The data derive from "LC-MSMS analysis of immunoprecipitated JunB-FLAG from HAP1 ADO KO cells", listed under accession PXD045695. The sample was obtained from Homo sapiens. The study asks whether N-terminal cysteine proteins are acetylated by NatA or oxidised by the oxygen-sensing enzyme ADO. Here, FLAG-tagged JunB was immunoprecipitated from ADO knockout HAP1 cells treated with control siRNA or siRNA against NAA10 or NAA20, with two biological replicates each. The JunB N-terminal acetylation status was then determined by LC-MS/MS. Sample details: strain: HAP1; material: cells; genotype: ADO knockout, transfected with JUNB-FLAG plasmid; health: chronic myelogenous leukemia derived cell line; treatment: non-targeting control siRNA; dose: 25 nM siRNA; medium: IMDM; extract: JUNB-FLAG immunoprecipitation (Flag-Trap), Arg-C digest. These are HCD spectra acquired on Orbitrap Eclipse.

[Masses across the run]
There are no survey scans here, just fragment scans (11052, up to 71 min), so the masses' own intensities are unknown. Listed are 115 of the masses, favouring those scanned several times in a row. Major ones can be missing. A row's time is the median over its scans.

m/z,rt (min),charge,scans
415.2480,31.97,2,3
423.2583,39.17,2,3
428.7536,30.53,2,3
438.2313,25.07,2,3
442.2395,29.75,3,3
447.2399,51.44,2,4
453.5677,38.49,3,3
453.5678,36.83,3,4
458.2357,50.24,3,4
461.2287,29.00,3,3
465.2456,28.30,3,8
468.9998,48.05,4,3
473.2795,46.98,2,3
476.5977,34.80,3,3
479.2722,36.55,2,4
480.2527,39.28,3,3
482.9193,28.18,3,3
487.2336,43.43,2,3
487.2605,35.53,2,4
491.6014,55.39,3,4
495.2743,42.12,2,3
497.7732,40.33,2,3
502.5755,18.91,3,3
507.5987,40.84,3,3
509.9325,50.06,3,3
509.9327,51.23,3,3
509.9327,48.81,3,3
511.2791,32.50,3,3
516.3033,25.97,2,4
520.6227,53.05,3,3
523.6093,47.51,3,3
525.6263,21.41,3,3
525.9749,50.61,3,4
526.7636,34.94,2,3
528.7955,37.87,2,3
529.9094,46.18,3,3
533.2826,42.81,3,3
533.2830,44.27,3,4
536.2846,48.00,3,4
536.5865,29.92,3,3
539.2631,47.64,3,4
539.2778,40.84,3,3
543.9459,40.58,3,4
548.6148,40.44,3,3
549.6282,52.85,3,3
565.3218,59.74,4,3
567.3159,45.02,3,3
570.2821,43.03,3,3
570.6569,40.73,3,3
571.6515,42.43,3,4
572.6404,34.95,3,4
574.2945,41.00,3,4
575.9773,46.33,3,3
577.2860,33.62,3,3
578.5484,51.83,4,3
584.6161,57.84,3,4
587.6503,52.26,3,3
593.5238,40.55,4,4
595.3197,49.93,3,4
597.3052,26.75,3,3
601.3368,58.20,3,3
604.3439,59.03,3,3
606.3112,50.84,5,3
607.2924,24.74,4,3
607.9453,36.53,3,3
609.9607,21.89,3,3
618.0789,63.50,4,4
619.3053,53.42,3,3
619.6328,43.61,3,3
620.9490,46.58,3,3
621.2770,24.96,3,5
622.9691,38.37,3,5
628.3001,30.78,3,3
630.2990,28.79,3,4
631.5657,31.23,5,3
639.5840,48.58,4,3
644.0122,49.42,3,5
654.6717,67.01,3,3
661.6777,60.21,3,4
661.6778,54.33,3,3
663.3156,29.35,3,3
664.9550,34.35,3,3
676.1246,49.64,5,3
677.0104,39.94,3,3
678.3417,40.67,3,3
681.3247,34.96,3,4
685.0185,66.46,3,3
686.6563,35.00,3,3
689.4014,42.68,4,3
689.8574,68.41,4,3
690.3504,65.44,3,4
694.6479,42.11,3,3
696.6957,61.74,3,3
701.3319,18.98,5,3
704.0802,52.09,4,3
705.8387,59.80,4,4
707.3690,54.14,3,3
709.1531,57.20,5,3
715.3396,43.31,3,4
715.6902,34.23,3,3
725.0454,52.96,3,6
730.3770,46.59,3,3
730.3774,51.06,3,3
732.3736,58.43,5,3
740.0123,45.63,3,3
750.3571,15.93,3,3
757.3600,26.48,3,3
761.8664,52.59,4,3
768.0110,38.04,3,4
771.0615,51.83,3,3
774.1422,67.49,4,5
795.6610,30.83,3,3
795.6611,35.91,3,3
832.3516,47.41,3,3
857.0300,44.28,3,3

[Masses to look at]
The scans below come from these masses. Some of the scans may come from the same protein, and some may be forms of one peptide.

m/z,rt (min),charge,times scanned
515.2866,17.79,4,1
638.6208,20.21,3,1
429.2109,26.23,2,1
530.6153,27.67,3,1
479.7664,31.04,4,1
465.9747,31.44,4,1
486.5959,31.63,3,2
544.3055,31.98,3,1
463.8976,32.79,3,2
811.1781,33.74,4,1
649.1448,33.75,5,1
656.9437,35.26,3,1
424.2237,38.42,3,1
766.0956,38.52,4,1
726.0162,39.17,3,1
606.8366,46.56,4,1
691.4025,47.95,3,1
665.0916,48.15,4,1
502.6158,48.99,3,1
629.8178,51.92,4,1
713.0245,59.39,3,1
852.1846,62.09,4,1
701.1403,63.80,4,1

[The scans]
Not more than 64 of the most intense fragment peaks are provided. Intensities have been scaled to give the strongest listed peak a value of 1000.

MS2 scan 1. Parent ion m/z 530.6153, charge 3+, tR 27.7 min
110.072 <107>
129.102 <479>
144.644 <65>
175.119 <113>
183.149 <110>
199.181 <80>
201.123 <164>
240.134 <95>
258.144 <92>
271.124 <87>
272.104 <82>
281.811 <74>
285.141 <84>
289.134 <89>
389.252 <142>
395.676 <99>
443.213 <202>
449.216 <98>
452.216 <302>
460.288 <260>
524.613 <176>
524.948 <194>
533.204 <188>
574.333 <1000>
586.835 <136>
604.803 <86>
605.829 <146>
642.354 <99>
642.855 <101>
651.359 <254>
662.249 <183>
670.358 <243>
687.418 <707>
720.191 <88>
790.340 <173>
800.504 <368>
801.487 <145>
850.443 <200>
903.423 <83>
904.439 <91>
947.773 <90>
Interpretation: C(+57.02)KEDEKLINATLR
Estimated confidence: 0.99
Peak annotations:
m/z 175.119: y_1
m/z 240.134: internal KE-H2O
m/z 258.144: internal KE
m/z 271.124: b_2-H2O
m/z 272.104: b_2-NH3
m/z 289.134: b_2
m/z 389.252: y_3
m/z 395.676: b_6++
m/z 443.213: b_7-H2O++
m/z 452.216: b_7++
m/z 460.288: y_4
m/z 524.613: parent-H2O+++
m/z 524.948: parent-NH3+++
m/z 533.204: b_4
m/z 574.333: y_5
m/z 586.835: y_10++
m/z 642.354: y_11-H2O++
m/z 642.855: y_11-H2O++ isotope
m/z 651.359: y_11++
m/z 662.249: b_5
m/z 687.418: y_6
m/z 790.340: b_6
m/z 800.504: y_7
m/z 903.423: b_7

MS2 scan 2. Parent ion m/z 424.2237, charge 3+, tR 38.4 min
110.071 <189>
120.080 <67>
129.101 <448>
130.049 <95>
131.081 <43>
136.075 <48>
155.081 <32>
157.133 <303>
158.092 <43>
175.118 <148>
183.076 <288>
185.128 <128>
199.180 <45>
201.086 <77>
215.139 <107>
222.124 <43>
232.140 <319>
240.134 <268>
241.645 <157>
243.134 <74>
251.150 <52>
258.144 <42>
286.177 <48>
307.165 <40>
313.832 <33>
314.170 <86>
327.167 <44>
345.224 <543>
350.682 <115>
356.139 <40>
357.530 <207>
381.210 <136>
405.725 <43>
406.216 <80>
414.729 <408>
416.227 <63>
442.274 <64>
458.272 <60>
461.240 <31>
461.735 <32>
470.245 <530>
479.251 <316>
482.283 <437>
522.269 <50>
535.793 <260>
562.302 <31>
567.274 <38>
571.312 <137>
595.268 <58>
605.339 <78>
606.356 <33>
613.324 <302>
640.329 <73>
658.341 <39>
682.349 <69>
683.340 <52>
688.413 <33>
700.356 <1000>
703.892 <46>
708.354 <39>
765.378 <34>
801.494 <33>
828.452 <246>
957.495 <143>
Interpretation: (+42.01)-SALEKSMHLGR
Estimated confidence: 0.99
Peak annotations:
m/z 110.071: H immonium
m/z 130.049: b_1
m/z 157.133: internal AL-CO
m/z 158.092: y_1-NH3
m/z 175.118: y_1
m/z 183.076: b_2-H2O
m/z 185.128: internal AL
m/z 201.086: b_2
m/z 215.139: internal LE-CO
m/z 232.140: y_2
m/z 240.134: internal EK-H2O
m/z 241.645: y_4++
m/z 243.134: internal LE
m/z 251.150: internal HL
m/z 258.144: internal EK
m/z 286.177: a_3
m/z 307.165: y_5++
m/z 314.170: b_3
m/z 345.224: y_3
m/z 350.682: y_6++
m/z 356.139: internal SMH
m/z 357.530: y_9+++
m/z 381.210: y_10+++
m/z 405.725: y_7-H2O++
m/z 406.216: y_7-NH3++
m/z 414.729: y_7++
m/z 470.245: y_8-H2O++
m/z 479.251: y_8++
m/z 482.283: y_4
m/z 535.793: y_9++
m/z 562.302: y_10-H2O++
m/z 571.312: b_5
m/z 613.324: y_5
m/z 640.329: b_6-H2O
m/z 658.341: b_6
m/z 682.349: y_6-H2O
m/z 700.356: y_6
m/z 828.452: y_7
m/z 957.495: y_8

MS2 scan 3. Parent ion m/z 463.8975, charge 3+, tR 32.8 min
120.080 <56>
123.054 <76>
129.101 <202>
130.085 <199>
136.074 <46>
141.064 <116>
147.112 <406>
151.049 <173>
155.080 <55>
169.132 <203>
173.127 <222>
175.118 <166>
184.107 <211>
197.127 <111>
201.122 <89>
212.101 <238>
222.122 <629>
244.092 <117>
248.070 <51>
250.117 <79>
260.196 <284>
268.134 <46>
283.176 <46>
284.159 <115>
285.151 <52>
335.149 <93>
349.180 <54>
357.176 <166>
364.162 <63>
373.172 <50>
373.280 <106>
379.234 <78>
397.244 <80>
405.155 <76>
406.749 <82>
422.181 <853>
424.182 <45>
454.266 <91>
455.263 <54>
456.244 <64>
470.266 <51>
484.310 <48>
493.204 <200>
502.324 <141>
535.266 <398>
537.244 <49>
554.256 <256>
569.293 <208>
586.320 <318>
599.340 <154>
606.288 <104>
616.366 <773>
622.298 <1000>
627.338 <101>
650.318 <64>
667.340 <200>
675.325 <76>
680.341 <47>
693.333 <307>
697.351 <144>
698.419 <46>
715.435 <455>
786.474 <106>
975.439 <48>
Interpretation: QDGLSPKEISC(+57.02)R
Estimated confidence: 0.90
Peak annotations:
m/z 175.118: y_1
m/z 244.092: b_2
m/z 268.134: y_4++
m/z 335.149: y_2
m/z 373.172: internal DGLS
m/z 405.155: y_3-NH3
m/z 422.181: y_3
m/z 535.266: y_4
m/z 622.298: y_11-H2O++

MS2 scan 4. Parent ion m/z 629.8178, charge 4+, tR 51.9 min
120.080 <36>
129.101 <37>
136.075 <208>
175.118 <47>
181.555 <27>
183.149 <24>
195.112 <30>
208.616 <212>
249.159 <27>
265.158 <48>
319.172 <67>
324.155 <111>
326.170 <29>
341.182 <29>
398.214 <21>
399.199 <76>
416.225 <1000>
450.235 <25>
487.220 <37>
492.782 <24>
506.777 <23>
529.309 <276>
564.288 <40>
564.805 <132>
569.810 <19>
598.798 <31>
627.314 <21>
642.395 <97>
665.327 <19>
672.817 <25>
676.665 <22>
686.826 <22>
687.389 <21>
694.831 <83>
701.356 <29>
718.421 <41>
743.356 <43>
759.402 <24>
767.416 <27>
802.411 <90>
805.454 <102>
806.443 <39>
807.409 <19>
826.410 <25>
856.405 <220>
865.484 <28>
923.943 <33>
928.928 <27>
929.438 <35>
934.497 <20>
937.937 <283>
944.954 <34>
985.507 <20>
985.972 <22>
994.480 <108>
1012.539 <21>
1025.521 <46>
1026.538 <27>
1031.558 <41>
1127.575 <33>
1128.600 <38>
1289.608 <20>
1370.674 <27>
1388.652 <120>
Interpretation: KKGLEMDPIDC(+57.02)TPPEYILPGSR
Estimated confidence: 0.99
Peak annotations:
m/z 129.101: b_2++
m/z 136.075: Y immonium
m/z 175.118: y_1
m/z 195.112: internal PP
m/z 208.616: y_4++
m/z 265.158: y_5++
m/z 319.172: y_3
m/z 324.155: internal PPE
m/z 326.170: internal DPI
m/z 398.214: y_4-H2O
m/z 399.199: y_4-NH3
m/z 416.225: y_4
m/z 450.235: b_8++
m/z 487.220: internal PPEY
m/z 506.777: b_9++
m/z 529.309: y_5
m/z 564.288: b_10++
m/z 564.805: y_10++
m/z 642.395: y_6
m/z 686.826: y_12-NH3++
m/z 687.389: b_6
m/z 694.831: b_12++
m/z 743.356: b_13++
m/z 802.411: b_7
m/z 805.454: y_7
m/z 856.405: b_15++
m/z 928.928: b_16-H2O++
m/z 934.497: y_8
m/z 937.937: b_16++
m/z 985.972: b_17-NH3++
m/z 994.480: b_17++
m/z 1012.539: b_9
m/z 1031.558: y_9
m/z 1127.575: b_10
m/z 1128.600: y_10
m/z 1388.652: b_12

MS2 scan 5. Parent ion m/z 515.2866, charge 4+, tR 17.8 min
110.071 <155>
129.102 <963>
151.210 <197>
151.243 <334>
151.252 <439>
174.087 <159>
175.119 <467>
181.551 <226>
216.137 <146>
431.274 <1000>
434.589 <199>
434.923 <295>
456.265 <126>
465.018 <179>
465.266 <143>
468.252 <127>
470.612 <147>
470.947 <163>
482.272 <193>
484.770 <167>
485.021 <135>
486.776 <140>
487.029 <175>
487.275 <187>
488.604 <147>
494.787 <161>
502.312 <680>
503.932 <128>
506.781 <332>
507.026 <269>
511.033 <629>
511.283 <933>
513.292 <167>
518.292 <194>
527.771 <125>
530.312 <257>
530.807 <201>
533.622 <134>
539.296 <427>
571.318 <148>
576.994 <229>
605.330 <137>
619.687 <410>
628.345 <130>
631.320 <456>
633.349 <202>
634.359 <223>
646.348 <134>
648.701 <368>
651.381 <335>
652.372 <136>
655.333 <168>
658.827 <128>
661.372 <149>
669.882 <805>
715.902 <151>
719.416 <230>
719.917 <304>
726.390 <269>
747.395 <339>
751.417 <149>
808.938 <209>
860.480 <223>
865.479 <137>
Interpretation: no confident match

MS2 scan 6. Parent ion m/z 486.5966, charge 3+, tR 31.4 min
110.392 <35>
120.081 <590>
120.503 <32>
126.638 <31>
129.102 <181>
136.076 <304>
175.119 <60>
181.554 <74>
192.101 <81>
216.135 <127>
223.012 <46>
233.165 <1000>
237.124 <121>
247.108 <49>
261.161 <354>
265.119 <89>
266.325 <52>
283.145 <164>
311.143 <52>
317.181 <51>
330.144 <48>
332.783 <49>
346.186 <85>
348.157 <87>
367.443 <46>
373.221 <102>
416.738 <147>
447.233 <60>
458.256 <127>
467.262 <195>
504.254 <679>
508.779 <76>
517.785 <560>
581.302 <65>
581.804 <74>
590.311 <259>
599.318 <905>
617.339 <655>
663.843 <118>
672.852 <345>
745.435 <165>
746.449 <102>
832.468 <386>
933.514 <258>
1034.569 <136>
Interpretation: LFYTTSKLGTGNR
Estimated confidence: 0.99
Peak annotations:
m/z 120.081: F immonium
m/z 136.076: Y immonium
m/z 175.119: y_1
m/z 216.135: internal SK
m/z 233.165: a_2
m/z 237.124: internal YT-CO
m/z 247.108: internal YT-H2O
m/z 261.161: b_2
m/z 265.119: internal YT
m/z 283.145: internal FY-CO
m/z 311.143: internal FY
m/z 317.181: internal TSK
m/z 330.144: internal GTGN
m/z 346.186: y_3
m/z 373.221: y_7++
m/z 416.738: y_8++
m/z 447.233: y_4
m/z 458.256: y_9-H2O++
m/z 467.262: y_9++
m/z 504.254: y_5
m/z 508.779: y_10-H2O++
m/z 517.785: y_10++
m/z 590.311: y_11-H2O++
m/z 599.318: y_11++
m/z 617.339: y_6
m/z 663.843: y_12-H2O++
m/z 672.852: y_12++
m/z 745.435: y_7
m/z 832.468: y_8
m/z 933.514: y_9
m/z 1034.569: y_10

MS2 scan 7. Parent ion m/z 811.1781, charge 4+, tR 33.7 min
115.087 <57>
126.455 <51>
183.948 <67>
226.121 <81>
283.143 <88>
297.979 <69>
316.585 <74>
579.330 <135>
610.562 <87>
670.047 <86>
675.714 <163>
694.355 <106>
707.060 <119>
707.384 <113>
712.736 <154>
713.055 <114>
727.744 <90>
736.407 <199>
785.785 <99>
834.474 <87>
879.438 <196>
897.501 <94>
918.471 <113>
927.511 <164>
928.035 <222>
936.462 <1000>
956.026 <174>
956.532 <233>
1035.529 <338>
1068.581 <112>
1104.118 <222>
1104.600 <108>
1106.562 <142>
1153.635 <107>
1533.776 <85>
Interpretation: SKLRPAKSQDKSLLDGEGPQAVGGQDVAFSR
Estimated confidence: 0.90
Peak annotations:
m/z 226.121: internal PQ
m/z 283.143: internal GPQ
m/z 579.330: y_5
m/z 694.355: y_6
m/z 736.407: b_21+++
m/z 834.474: b_15++
m/z 879.438: y_8
m/z 927.511: b_17++
m/z 936.462: y_9
m/z 956.026: b_18++
m/z 956.532: b_18++ isotope
m/z 1035.529: y_10
m/z 1068.581: b_20++
m/z 1106.562: y_11
m/z 1153.635: b_22++

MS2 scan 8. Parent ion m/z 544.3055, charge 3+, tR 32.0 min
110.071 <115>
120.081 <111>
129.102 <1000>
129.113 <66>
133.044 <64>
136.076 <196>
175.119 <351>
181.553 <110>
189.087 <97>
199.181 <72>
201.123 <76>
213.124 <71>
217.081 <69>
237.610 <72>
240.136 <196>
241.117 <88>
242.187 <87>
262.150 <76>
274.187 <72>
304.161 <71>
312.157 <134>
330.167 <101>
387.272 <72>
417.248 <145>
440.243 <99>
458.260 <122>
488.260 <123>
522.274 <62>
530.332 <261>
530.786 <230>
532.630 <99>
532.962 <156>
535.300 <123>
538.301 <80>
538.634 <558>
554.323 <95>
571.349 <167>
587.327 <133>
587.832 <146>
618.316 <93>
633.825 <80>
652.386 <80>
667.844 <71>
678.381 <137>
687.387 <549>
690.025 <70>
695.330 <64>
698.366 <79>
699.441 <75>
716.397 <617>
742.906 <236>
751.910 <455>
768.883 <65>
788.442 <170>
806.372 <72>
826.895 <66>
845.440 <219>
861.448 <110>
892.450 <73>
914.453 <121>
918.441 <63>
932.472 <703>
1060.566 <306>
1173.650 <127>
Interpretation: KESIIKSEGELLER
Estimated confidence: 0.99
Peak annotations:
m/z 129.113: R immonium
m/z 175.119: y_1
m/z 189.087: internal ES-CO
m/z 201.123: internal SI
m/z 217.081: internal ES
m/z 240.136: b_2-H2O
m/z 241.117: b_2-NH3
m/z 242.187: internal IK
m/z 304.161: y_2
m/z 312.157: internal ESI-H2O
m/z 330.167: internal ESI
m/z 417.248: y_3
m/z 458.260: b_4
m/z 522.274: y_9-NH3++
m/z 530.332: y_4
m/z 530.786: y_9++
m/z 538.301: parent-H2O+++
m/z 538.634: parent-NH3+++
m/z 554.323: b_5-NH3
m/z 571.349: b_5
m/z 587.327: y_10++
m/z 587.832: y_10++ isotope
m/z 678.381: y_12-H2O++
m/z 687.387: y_12++
m/z 699.441: b_6
m/z 716.397: y_6
m/z 742.906: y_13-H2O++
m/z 751.910: y_13++
m/z 845.440: y_7
m/z 914.453: y_8-H2O
m/z 932.472: y_8
m/z 1060.566: y_9
m/z 1173.650: y_10

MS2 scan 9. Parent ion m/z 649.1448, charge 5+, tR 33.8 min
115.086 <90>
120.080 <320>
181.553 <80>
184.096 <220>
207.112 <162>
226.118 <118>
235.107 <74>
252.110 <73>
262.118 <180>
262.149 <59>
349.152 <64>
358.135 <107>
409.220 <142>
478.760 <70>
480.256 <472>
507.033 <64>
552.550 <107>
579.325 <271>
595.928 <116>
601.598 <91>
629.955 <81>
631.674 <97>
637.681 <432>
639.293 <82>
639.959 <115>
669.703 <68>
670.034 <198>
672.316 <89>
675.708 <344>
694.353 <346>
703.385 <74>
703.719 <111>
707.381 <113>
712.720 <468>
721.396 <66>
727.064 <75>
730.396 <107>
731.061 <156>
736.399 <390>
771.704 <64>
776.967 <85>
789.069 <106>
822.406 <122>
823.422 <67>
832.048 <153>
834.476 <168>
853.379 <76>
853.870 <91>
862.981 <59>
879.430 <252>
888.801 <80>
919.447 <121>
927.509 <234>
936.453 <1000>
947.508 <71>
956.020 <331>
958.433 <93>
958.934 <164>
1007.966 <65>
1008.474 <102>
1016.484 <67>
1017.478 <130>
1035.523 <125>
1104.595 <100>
Same neutral mass as scan 7, in a different charge state and at about the same time. The peaks in common include that scan's b_17++, b_18++, b_21+++, y_5, y_6, y_8, y_9 and y_10.
Interpretation: SKLRPAKSQDKSLLDGEGPQAVGGQDVAFSR
Estimated confidence: 0.99
Peak annotations:
m/z 120.080: F immonium
m/z 207.112: internal FS-CO
m/z 226.118: internal PQ
m/z 235.107: internal FS
m/z 262.149: y_2
m/z 358.135: internal GGQD
m/z 409.220: y_3
m/z 480.256: y_4
m/z 579.325: y_5
m/z 637.681: b_18+++
m/z 670.034: b_19+++
m/z 694.353: y_6
m/z 712.720: b_20+++
m/z 736.399: b_21+++
m/z 776.967: b_14++
m/z 822.406: y_7
m/z 834.476: b_15++
m/z 862.981: b_16++
m/z 879.430: y_8
m/z 927.509: b_17++
m/z 936.453: y_9
m/z 947.508: b_18-NH3++
m/z 956.020: b_18++
m/z 1035.523: y_10

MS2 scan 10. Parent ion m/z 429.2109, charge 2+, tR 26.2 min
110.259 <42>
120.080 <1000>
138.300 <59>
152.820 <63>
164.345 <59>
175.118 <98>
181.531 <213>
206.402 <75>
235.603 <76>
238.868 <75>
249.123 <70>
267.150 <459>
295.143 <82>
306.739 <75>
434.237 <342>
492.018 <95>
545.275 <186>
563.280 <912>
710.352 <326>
Interpretation: FFETASR
Estimated confidence: 0.98
Peak annotations:
m/z 120.080: F immonium
m/z 175.118: y_1
m/z 267.150: a_2
m/z 295.143: b_2
m/z 434.237: y_4
m/z 545.275: y_5-H2O
m/z 563.280: y_5
m/z 710.352: y_6

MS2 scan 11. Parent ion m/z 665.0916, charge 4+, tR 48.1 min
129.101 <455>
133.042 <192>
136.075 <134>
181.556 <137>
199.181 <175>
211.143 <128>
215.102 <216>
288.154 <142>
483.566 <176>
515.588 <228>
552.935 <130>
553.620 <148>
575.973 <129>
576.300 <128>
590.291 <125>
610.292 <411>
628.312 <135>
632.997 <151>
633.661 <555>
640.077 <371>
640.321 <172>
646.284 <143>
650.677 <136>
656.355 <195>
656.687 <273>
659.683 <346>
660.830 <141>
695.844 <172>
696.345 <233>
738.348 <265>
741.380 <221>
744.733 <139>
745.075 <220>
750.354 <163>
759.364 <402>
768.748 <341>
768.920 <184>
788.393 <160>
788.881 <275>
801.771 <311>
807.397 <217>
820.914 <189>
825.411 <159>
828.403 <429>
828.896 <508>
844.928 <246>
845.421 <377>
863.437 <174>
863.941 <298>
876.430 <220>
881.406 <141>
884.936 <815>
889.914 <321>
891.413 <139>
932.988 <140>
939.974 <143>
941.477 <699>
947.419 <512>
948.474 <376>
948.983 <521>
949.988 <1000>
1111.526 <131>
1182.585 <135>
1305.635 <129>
Interpretation: TPC(+57.02)SSLLPLLNAHAATSGKQSNFSR
Estimated confidence: 0.90
Peak annotations:
m/z 133.042: C(cam) immonium
m/z 288.154: internal SSL
m/z 610.292: y_5
m/z 633.661: y_18+++
m/z 646.284: b_6
m/z 660.830: parent-NH3++++
m/z 695.844: y_13++
m/z 696.345: y_13++ isotope
m/z 738.348: y_6
m/z 759.364: b_7
m/z 788.393: y_15++
m/z 828.403: b_24+++
m/z 844.928: y_16++
m/z 941.477: y_18-NH3++
m/z 949.988: y_18++
m/z 1182.585: y_11

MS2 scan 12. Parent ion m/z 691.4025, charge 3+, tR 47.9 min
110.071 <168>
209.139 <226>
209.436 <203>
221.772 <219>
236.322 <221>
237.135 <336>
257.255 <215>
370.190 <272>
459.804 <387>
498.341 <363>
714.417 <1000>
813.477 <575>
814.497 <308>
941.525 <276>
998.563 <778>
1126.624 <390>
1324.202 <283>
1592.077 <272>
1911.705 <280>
Interpretation: HVQKLNLLQGQVSELPLR
Estimated confidence: 0.90
Peak annotations:
m/z 110.071: H immonium
m/z 209.139: a_2
m/z 237.135: b_2
m/z 498.341: y_4
m/z 714.417: y_6
m/z 813.477: y_7
m/z 998.563: y_9
m/z 1126.624: y_10

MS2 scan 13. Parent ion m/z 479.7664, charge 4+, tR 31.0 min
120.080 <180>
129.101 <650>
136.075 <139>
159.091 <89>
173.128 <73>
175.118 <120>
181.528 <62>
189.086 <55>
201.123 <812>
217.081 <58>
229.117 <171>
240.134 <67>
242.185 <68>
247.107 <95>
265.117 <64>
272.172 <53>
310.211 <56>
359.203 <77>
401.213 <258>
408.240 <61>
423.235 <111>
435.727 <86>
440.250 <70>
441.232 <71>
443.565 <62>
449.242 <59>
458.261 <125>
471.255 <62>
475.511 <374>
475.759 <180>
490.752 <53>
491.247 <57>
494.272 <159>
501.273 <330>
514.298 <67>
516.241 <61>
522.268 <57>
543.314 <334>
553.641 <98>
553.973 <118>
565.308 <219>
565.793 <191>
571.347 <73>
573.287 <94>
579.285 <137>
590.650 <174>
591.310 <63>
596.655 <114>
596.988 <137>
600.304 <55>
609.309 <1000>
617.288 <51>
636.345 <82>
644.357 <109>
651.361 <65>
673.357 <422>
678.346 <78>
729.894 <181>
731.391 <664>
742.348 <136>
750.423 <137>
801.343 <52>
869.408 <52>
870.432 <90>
Relative to scan 8, this peptide measures about 285.14 Da heavier. Recurring here: scan 8's b_4, b_5 and y_1. Moved by the same mass, divided by the ion's charge: scan 8's y_9++ to 673.357 (y_11++ here), y_10++ to 729.894 (y_12++ here).
Interpretation: KESIIKSEGELLERER
Estimated confidence: 0.99
Peak annotations:
m/z 175.118: y_1
m/z 240.134: b_2-H2O
m/z 408.240: y_6++
m/z 440.250: b_4-H2O
m/z 441.232: b_4-NH3
m/z 449.242: y_11+++
m/z 458.261: b_4
m/z 475.511: parent-NH3++++
m/z 475.759: parent-NH3++++ isotope
m/z 501.273: y_8++
m/z 553.641: y_14+++
m/z 553.973: y_14+++ isotope
m/z 565.793: y_9++
m/z 571.347: b_5
m/z 596.655: y_15+++
m/z 596.988: y_15+++ isotope
m/z 600.304: y_10-H2O++
m/z 609.309: y_10++
m/z 673.357: y_11++
m/z 729.894: y_12++

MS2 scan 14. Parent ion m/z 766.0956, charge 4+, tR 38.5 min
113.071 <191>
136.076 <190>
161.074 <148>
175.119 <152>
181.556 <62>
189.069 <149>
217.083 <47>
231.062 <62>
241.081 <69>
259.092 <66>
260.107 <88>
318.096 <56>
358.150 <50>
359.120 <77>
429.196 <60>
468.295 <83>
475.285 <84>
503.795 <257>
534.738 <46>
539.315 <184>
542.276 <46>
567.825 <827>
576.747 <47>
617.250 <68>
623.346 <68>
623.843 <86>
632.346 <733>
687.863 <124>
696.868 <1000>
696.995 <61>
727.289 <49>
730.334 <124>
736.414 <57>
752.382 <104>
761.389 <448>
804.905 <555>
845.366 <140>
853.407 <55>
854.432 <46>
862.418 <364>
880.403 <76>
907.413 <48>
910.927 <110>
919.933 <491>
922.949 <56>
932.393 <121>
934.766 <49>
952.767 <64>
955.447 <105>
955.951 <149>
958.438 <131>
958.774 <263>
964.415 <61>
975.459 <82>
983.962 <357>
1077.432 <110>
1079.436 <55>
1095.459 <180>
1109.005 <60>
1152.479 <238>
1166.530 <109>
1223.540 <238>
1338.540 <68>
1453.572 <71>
Interpretation: GMAYGHIDSYGADDSEEEGAGPVERPPVR
Estimated confidence: 0.99
Peak annotations:
m/z 136.076: Y immonium
m/z 161.074: a_2
m/z 175.119: y_1
m/z 189.069: b_2
m/z 217.083: internal SE
m/z 231.062: internal DD
m/z 241.081: internal EE-H2O
m/z 259.092: internal EE
m/z 260.107: b_3
m/z 318.096: internal DDS
m/z 358.150: internal YGH
m/z 359.120: internal GADD
m/z 468.295: y_4
m/z 475.285: y_8++
m/z 503.795: y_9++
m/z 539.315: y_10++
m/z 567.825: y_11++
m/z 576.747: b_11++
m/z 617.250: b_6
m/z 623.346: y_12-H2O++
m/z 623.843: y_12-H2O++ isotope
m/z 632.346: y_12++
m/z 687.863: y_13-H2O++
m/z 696.868: y_13++
m/z 727.289: b_14++
m/z 730.334: b_7
m/z 736.414: y_6-NH3
m/z 752.382: y_14-H2O++
m/z 761.389: y_14++
m/z 804.905: y_15++
m/z 845.366: b_8
m/z 853.407: y_16-H2O++
m/z 862.418: y_16++
m/z 880.403: y_25+++
m/z 910.927: y_17-H2O++
m/z 919.933: y_17++
m/z 932.393: b_9
m/z 934.766: y_26+++
m/z 955.447: y_18++
m/z 955.951: y_18++ isotope
m/z 958.438: y_27+++
m/z 958.774: y_27+++ isotope
m/z 975.459: y_19-NH3++
m/z 983.962: y_19++
m/z 1095.459: b_10
m/z 1109.005: y_21++
m/z 1152.479: b_11
m/z 1166.530: y_22++
m/z 1338.540: b_13
m/z 1453.572: b_14

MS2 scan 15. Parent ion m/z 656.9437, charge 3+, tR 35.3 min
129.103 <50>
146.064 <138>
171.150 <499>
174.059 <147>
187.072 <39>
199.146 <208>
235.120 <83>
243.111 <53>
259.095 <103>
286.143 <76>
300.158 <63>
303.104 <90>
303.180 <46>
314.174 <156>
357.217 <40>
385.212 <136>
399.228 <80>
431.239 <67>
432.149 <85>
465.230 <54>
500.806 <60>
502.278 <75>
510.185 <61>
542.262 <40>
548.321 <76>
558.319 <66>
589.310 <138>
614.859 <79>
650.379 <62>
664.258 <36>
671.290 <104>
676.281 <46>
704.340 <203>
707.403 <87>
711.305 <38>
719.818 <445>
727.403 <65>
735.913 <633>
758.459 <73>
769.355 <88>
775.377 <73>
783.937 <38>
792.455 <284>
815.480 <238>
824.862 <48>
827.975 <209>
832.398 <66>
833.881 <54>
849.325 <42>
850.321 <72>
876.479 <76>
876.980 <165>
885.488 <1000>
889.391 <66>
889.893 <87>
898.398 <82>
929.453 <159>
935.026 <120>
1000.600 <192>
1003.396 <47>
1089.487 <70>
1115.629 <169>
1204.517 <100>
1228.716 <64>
Interpretation: (+42.01)-MEEVPHDC(+57.02)PGADSAQAGR
Estimated confidence: 0.99
Peak annotations:
m/z 146.064: a_1
m/z 174.059: b_1
m/z 303.104: b_2
m/z 303.180: y_3
m/z 431.239: y_4
m/z 432.149: b_3
m/z 465.230: y_10++
m/z 502.278: y_5
m/z 510.185: internal PHDC(+57.02)
m/z 589.310: y_6
m/z 664.258: internal PHDC(+57.02)PG
m/z 671.290: y_13++
m/z 704.340: y_7
m/z 711.305: y_14-NH3++
m/z 719.818: y_14++
m/z 769.355: y_15++
m/z 775.377: y_8
m/z 824.862: y_16-H2O++
m/z 832.398: y_9
m/z 833.881: y_16++
m/z 889.391: y_17-H2O++
m/z 889.893: y_17-NH3++
m/z 898.398: y_17++
m/z 929.453: y_10
m/z 1089.487: y_11
m/z 1204.517: y_12
Probable second peptide in the scan: VVDALGNAIDGKGPIGSKTR/3 at m/z 656.70, with b_2 199.146, b_3 314.174, b_4 385.212, y_5 548.321, y_7 758.459, y_8 815.480, y_10 1000.600, y_11 1115.629, y_12 1228.716

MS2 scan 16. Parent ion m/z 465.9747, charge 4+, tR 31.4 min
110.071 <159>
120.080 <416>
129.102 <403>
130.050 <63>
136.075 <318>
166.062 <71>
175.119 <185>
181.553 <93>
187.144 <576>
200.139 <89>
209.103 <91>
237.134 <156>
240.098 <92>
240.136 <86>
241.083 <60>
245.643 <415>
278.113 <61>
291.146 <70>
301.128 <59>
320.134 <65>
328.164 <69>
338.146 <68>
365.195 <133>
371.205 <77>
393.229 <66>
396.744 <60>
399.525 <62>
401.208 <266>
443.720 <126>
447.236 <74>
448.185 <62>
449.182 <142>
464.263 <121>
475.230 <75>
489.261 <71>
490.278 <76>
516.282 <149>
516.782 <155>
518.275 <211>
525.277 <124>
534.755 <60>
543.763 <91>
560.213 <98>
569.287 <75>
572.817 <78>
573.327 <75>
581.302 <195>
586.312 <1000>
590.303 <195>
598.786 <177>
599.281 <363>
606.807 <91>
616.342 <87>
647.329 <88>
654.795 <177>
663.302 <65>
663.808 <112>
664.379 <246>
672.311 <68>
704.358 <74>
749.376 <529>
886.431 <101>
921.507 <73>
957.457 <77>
Interpretation: AKGGGFEQEAHYPQWR
Estimated confidence: 0.99
Peak annotations:
m/z 110.071: H immonium
m/z 120.080: b_3-H2O++
m/z 136.075: Y immonium
m/z 175.119: y_1
m/z 200.139: b_2
m/z 209.103: internal AH
m/z 240.136: b_3-NH3
m/z 301.128: internal HY
m/z 320.134: internal EAH-H2O
m/z 338.146: internal EAH
m/z 371.205: b_5
m/z 443.720: y_6++
m/z 489.261: y_3
m/z 490.278: a_6
m/z 518.275: b_6
m/z 534.755: y_8-H2O++
m/z 543.763: y_8++
m/z 569.287: y_4-NH3
m/z 586.312: y_4
m/z 598.786: y_9-H2O++
m/z 599.281: y_9-NH3++
m/z 663.302: y_10-H2O++
m/z 663.808: y_10-NH3++
m/z 672.311: y_10++
m/z 749.376: y_5
m/z 886.431: y_6
m/z 957.457: y_7

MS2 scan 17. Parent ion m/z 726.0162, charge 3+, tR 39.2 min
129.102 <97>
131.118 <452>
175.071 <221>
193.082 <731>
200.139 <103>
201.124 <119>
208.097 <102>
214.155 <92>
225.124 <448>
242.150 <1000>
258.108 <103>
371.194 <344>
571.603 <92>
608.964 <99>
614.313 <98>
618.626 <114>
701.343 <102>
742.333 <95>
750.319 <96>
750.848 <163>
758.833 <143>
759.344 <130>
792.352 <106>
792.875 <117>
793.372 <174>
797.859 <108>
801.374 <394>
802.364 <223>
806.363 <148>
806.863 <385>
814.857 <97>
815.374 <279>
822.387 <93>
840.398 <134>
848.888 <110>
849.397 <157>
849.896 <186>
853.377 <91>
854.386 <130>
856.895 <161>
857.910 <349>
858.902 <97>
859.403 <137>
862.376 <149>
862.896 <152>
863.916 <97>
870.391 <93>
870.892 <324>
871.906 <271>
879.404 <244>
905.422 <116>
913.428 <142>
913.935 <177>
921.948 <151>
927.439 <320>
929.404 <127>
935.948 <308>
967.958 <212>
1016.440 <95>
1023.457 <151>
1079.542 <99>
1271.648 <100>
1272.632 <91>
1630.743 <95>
Interpretation: IQEFC(+57.02)NLHQSKEENLISS
Estimated confidence: 0.90
Peak annotations:
m/z 175.071: y_2-H2O
m/z 193.082: y_2
m/z 214.155: a_2
m/z 225.124: b_2-NH3
m/z 242.150: b_2
m/z 371.194: b_3
m/z 792.352: b_6
m/z 822.387: b_13++
m/z 870.391: b_14-H2O++
m/z 870.892: b_14-NH3++
m/z 879.404: b_14++
m/z 905.422: b_7
m/z 927.439: b_15-NH3++
m/z 935.948: b_15++
m/z 967.958: y_16++
m/z 1023.457: y_17-NH3++
m/z 1271.648: y_11

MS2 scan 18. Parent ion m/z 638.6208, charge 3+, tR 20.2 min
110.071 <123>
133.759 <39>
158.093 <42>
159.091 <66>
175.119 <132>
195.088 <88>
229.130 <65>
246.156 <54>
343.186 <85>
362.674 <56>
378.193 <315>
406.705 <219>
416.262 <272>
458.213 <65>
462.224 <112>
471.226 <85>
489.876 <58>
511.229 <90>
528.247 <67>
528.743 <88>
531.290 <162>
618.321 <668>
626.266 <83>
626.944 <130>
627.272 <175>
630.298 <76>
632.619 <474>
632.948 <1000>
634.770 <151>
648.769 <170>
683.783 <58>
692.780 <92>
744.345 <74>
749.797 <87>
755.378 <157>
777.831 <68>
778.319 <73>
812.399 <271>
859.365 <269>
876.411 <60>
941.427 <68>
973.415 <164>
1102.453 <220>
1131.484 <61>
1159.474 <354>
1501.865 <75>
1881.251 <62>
Interpretation: WRDTANDNEGHSDGLAR
Estimated confidence: 0.98
Peak annotations:
m/z 110.071: H immonium
m/z 158.093: y_1-NH3
m/z 159.091: W immonium
m/z 175.119: y_1
m/z 195.088: internal GH
m/z 229.130: y_2-NH3
m/z 246.156: y_2
m/z 343.186: b_2
m/z 378.193: y_7++
m/z 406.705: y_8++
m/z 416.262: y_4
m/z 458.213: b_3
m/z 462.224: y_9-H2O++
m/z 471.226: y_9++
m/z 528.247: y_10++
m/z 531.290: y_5
m/z 618.321: y_6
m/z 630.298: b_5
m/z 632.619: parent-H2O+++
m/z 632.948: parent-NH3+++
m/z 648.769: b_11++
m/z 683.783: b_12-NH3++
m/z 744.345: b_6
m/z 749.797: b_13++
m/z 755.378: y_7
m/z 777.831: y_15-NH3++
m/z 778.319: b_14++
m/z 812.399: y_8
m/z 859.365: b_7
m/z 973.415: b_8
m/z 1102.453: b_9
m/z 1131.484: a_10
m/z 1159.474: b_10

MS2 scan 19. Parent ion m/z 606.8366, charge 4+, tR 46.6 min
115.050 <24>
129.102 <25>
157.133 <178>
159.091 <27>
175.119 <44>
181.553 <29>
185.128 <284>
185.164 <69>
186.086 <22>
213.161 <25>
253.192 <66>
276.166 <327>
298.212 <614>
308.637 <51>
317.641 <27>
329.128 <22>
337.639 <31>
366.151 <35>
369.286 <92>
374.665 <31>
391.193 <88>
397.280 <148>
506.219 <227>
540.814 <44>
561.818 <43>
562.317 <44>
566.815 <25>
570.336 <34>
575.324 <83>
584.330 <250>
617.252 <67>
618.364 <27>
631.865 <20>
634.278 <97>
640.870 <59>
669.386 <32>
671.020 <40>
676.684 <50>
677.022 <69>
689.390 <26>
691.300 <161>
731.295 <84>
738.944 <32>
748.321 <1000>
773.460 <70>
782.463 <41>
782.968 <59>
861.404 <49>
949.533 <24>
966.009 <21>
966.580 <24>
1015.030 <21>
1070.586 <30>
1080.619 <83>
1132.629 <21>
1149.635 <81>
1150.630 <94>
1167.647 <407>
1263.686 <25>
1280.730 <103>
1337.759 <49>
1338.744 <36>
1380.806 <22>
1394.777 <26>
Interpretation: ALLVPPKAKPFLSNSLGGQDDTR
Estimated confidence: 0.99
Peak annotations:
m/z 115.050: internal GG
m/z 157.133: a_2
m/z 175.119: y_1
m/z 185.128: b_2
m/z 185.164: internal LV-CO
m/z 186.086: internal GQ
m/z 213.161: internal LV
m/z 276.166: y_2
m/z 298.212: b_3
m/z 308.637: y_5-H2O++
m/z 317.641: y_5++
m/z 337.639: y_6-NH3++
m/z 366.151: y_7-NH3++
m/z 369.286: a_4
m/z 374.665: y_7++
m/z 391.193: y_3
m/z 397.280: b_4
m/z 506.219: y_4
m/z 617.252: y_5-NH3
m/z 634.278: y_5
m/z 676.684: y_19+++
m/z 677.022: y_19+++ isotope
m/z 691.300: y_6
m/z 731.295: y_7-NH3
m/z 738.944: b_14++
m/z 748.321: y_7
m/z 773.460: b_15-H2O++
m/z 782.463: b_15++
m/z 782.968: b_15++ isotope
m/z 861.404: y_8
m/z 966.009: y_18++

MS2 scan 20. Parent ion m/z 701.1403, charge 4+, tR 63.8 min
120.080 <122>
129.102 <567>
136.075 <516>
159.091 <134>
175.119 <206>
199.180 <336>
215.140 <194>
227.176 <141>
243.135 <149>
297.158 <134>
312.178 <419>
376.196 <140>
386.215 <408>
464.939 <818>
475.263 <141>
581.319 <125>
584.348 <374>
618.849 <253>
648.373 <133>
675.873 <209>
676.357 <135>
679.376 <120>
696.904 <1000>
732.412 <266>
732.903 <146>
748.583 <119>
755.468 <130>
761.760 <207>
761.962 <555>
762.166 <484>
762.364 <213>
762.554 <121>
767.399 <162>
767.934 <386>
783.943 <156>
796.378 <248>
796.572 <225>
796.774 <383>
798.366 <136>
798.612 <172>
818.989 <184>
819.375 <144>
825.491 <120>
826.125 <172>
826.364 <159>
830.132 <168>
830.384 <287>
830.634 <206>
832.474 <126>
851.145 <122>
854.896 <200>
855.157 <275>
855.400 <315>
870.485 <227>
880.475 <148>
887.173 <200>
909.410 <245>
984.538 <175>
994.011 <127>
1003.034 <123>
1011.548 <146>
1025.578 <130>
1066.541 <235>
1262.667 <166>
Interpretation: ELIKVLEEANQAINPKLMQLVDHR
Estimated confidence: 0.90
Peak annotations:
m/z 175.119: y_1
m/z 215.140: a_2
m/z 243.135: b_2
m/z 312.178: y_2
m/z 618.849: y_10++
m/z 675.873: y_11++
m/z 732.412: y_12++
m/z 767.934: y_13++
m/z 880.475: y_15-NH3++
m/z 1011.548: y_8
m/z 1025.578: b_9

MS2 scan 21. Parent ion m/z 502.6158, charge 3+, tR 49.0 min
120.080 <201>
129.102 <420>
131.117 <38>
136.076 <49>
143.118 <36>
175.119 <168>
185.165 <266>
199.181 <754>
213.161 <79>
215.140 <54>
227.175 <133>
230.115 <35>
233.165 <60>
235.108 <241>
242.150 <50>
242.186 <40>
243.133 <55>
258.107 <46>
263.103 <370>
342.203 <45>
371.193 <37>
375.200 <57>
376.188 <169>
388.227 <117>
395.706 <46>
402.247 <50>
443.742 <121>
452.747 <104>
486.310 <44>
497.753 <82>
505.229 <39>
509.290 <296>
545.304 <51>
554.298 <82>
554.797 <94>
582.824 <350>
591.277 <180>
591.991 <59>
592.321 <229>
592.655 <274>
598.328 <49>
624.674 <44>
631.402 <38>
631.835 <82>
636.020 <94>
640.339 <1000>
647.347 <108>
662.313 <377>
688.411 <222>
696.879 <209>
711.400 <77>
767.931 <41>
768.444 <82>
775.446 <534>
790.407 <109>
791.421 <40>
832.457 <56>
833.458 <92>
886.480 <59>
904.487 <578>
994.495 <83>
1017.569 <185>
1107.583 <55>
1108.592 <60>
Interpretation: LIDFLESGKTNLR
Estimated confidence: 0.99
Peak annotations:
m/z 120.080: F immonium
m/z 175.119: y_1
m/z 199.181: a_2
m/z 215.140: internal LE-CO
m/z 227.175: b_2
m/z 235.108: internal DF-CO
m/z 243.133: internal LE
m/z 263.103: internal DF
m/z 342.203: b_3
m/z 376.188: internal IDF
m/z 388.227: y_7++
m/z 402.247: y_3
m/z 443.742: y_8-H2O++
m/z 452.747: y_8++
m/z 505.229: internal DFLE
m/z 509.290: y_9++
m/z 582.824: y_10++
m/z 640.339: y_11++
m/z 688.411: y_6
m/z 696.879: y_12++
m/z 775.446: y_7
m/z 886.480: y_8-H2O
m/z 904.487: y_8
m/z 1017.569: y_9
Probable second peptide in the scan: VLQELKSVLGFKASEAER/4 at m/z 501.78, with b_2 213.161, y_3 375.200, y_5 591.277, y_6 662.313, y_7 790.407, y_9 994.495, y_10 1107.583

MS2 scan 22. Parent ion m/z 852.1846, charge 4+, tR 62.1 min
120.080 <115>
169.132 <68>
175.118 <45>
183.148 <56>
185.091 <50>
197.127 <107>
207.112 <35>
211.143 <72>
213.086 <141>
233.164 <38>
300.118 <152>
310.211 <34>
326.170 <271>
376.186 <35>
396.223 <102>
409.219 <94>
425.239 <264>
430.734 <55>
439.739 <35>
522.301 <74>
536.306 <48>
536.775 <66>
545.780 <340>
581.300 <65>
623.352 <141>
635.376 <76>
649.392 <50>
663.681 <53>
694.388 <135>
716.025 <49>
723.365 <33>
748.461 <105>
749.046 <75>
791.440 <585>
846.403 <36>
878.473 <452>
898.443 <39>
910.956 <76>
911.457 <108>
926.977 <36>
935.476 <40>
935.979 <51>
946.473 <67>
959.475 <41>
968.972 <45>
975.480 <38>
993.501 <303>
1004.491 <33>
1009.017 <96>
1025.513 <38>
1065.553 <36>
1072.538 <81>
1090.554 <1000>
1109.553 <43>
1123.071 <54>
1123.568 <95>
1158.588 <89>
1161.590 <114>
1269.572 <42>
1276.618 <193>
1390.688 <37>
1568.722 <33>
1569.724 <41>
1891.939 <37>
Interpretation: VPLDPLIGKNC(+57.02)DKGQSFFIDAPDSPATLAYR
Estimated confidence: 0.99
Peak annotations:
m/z 120.080: F immonium
m/z 169.132: a_2
m/z 175.118: y_1
m/z 183.148: internal PL-CO
m/z 185.091: internal SP
m/z 197.127: b_2
m/z 211.143: internal PL
m/z 213.086: internal DP
m/z 300.118: internal PDS
m/z 310.211: b_3
m/z 326.170: internal PLD
m/z 376.186: internal FID
m/z 396.223: y_7++
m/z 409.219: y_3
m/z 425.239: b_4
m/z 430.734: y_8-H2O++
m/z 439.739: y_8++
m/z 536.306: internal PLDPL
m/z 536.775: y_10-H2O++
m/z 545.780: y_10++
m/z 581.300: y_11++
m/z 623.352: y_5
m/z 635.376: b_6
m/z 649.392: internal PLDPLI
m/z 694.388: y_6
m/z 748.461: b_7
m/z 749.046: b_20+++
m/z 791.440: y_7
m/z 878.473: y_8
m/z 935.476: b_17++
m/z 935.979: b_17++ isotope
m/z 975.480: y_9-H2O
m/z 993.501: y_9
m/z 1009.017: b_18++
m/z 1065.553: b_19++
m/z 1072.538: y_10-H2O
m/z 1090.554: y_10
m/z 1123.071: b_20++
m/z 1123.568: b_20++ isotope
m/z 1158.588: b_21++
m/z 1161.590: y_11
m/z 1276.618: y_12

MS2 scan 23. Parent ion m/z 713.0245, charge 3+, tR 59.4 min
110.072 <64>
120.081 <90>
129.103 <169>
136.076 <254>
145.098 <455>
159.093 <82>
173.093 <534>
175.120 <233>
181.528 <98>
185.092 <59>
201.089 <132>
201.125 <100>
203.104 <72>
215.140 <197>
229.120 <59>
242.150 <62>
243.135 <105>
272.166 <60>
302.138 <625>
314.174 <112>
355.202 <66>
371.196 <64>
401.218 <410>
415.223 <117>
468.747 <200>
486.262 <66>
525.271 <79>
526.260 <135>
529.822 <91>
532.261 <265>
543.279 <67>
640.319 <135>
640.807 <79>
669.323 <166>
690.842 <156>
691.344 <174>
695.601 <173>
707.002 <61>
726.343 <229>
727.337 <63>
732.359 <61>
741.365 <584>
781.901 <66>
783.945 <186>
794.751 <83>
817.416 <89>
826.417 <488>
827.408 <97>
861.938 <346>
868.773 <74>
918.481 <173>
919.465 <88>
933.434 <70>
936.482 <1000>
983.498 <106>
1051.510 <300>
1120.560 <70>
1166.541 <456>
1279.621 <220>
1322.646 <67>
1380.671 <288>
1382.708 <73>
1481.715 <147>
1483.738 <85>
Interpretation: TAELAGITTLDDPLGHMPER
Estimated confidence: 0.99
Peak annotations:
m/z 110.072: H immonium
m/z 145.098: a_2
m/z 173.093: b_2
m/z 175.120: y_1
m/z 185.092: internal TT-H2O
m/z 201.089: internal AE
m/z 201.125: internal LD-CO
m/z 203.104: internal TT
m/z 215.140: internal IT
m/z 229.120: internal LD
m/z 243.135: internal EL
m/z 272.166: internal GIT
m/z 302.138: b_3
m/z 314.174: internal AEL
m/z 371.196: internal ELAG
m/z 401.218: y_3
m/z 415.223: b_4
m/z 468.747: y_8++
m/z 486.262: b_5
m/z 525.271: b_6-H2O
m/z 526.260: y_9++
m/z 532.261: y_4
m/z 543.279: b_6
m/z 640.319: y_11++
m/z 669.323: y_5
m/z 690.842: y_12++
m/z 691.344: y_12++ isotope
m/z 726.343: y_6
m/z 732.359: y_13-H2O++
m/z 741.365: y_13++
m/z 817.416: y_15-H2O++
m/z 826.417: y_15++
m/z 861.938: y_16++
m/z 918.481: y_17++
m/z 919.465: y_8-NH3
m/z 936.482: y_8
m/z 1051.510: y_9
m/z 1166.541: y_10
m/z 1279.621: y_11
m/z 1380.671: y_12
m/z 1481.715: y_13

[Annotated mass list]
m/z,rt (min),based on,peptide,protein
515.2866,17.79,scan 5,not assigned,-
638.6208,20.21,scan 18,WRDTANDNEGHSDGLAR,PJA1
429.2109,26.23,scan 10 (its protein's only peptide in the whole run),FFETASR,OPHN1 (rests on one peptide)
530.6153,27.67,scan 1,C(+57.02)KEDEKLINATLR,MTMR9
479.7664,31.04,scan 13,KESIIKSEGELLERER,SH3PXD2B
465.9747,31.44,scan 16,AKGGGFEQEAHYPQWR,MTMR9
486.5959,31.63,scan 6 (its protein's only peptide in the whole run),LFYTTSKLGTGNR,DHX37 (rests on one peptide)
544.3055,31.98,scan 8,KESIIKSEGELLER,SH3PXD2B
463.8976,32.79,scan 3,QDGLSPKEISC(+57.02)R,SH3PXD2B
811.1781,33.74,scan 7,SKLRPAKSQDKSLLDGEGPQAVGGQDVAFSR,SH3PXD2B
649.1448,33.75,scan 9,SKLRPAKSQDKSLLDGEGPQAVGGQDVAFSR,SH3PXD2B
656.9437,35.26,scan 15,(+42.01)-MEEVPHDC(+57.02)PGADSAQAGR,NUBP1
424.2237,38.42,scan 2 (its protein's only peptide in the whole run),(+42.01)-SALEKSMHLGR,PPME1 (rests on one peptide)
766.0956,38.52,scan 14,GMAYGHIDSYGADDSEEEGAGPVERPPVR,PJA1
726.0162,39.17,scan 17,IQEFC(+57.02)NLHQSKEENLISS,NUBP1
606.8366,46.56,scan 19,ALLVPPKAKPFLSNSLGGQDDTR,SH3PXD2B
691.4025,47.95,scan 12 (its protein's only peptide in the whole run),HVQKLNLLQGQVSELPLR,MRNIP (rests on one peptide)
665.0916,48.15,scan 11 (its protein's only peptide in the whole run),TPC(+57.02)SSLLPLLNAHAATSGKQSNFSR,SPATS2L (rests on one peptide)
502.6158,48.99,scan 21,LIDFLESGKTNLR,DDX17
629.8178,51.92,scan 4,KKGLEMDPIDC(+57.02)TPPEYILPGSR,CLUH
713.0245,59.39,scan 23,TAELAGITTLDDPLGHMPER,MYD88
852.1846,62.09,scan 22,VPLDPLIGKNC(+57.02)DKGQSFFIDAPDSPATLAYR,NUBP1
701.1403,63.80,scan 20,ELIKVLEEANQAINPKLMQLVDHR,DDX17

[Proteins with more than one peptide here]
- Scans 1 and 16: 2 peptides of Myotubularin-related protein 9 (MTMR9, Q96QG7). These scans cover residues 214-226 and 247-262 of its 549 residues.
- Scans 3, 7, 8, 9, 13 and 19: 5 peptides of SH3 and PX domain-containing protein 2B (SH3PXD2B, A1X283). These scans cover residues 526-541, 668-698, 716-727 and 797-819 of its 911 residues.
- Scans 14 and 18: 2 peptides of E3 ubiquitin-protein ligase Praja-1 (PJA1, Q8NG27). These scans cover residues 112-140 and 290-306 of its 643 residues.
- Scans 15, 17 and 22: 3 peptides of Cytosolic Fe-S cluster assembly factor NUBP1 (NUBP1, P53384). These scans cover residues 1-18, 267-297 and 303-320 of its 320 residues.
- Scans 20 and 21: 2 peptides of Probable ATP-dependent RNA helicase DDX17 (DDX17, Q92841). These scans cover residues 305-317 and 532-555 of its 729 residues.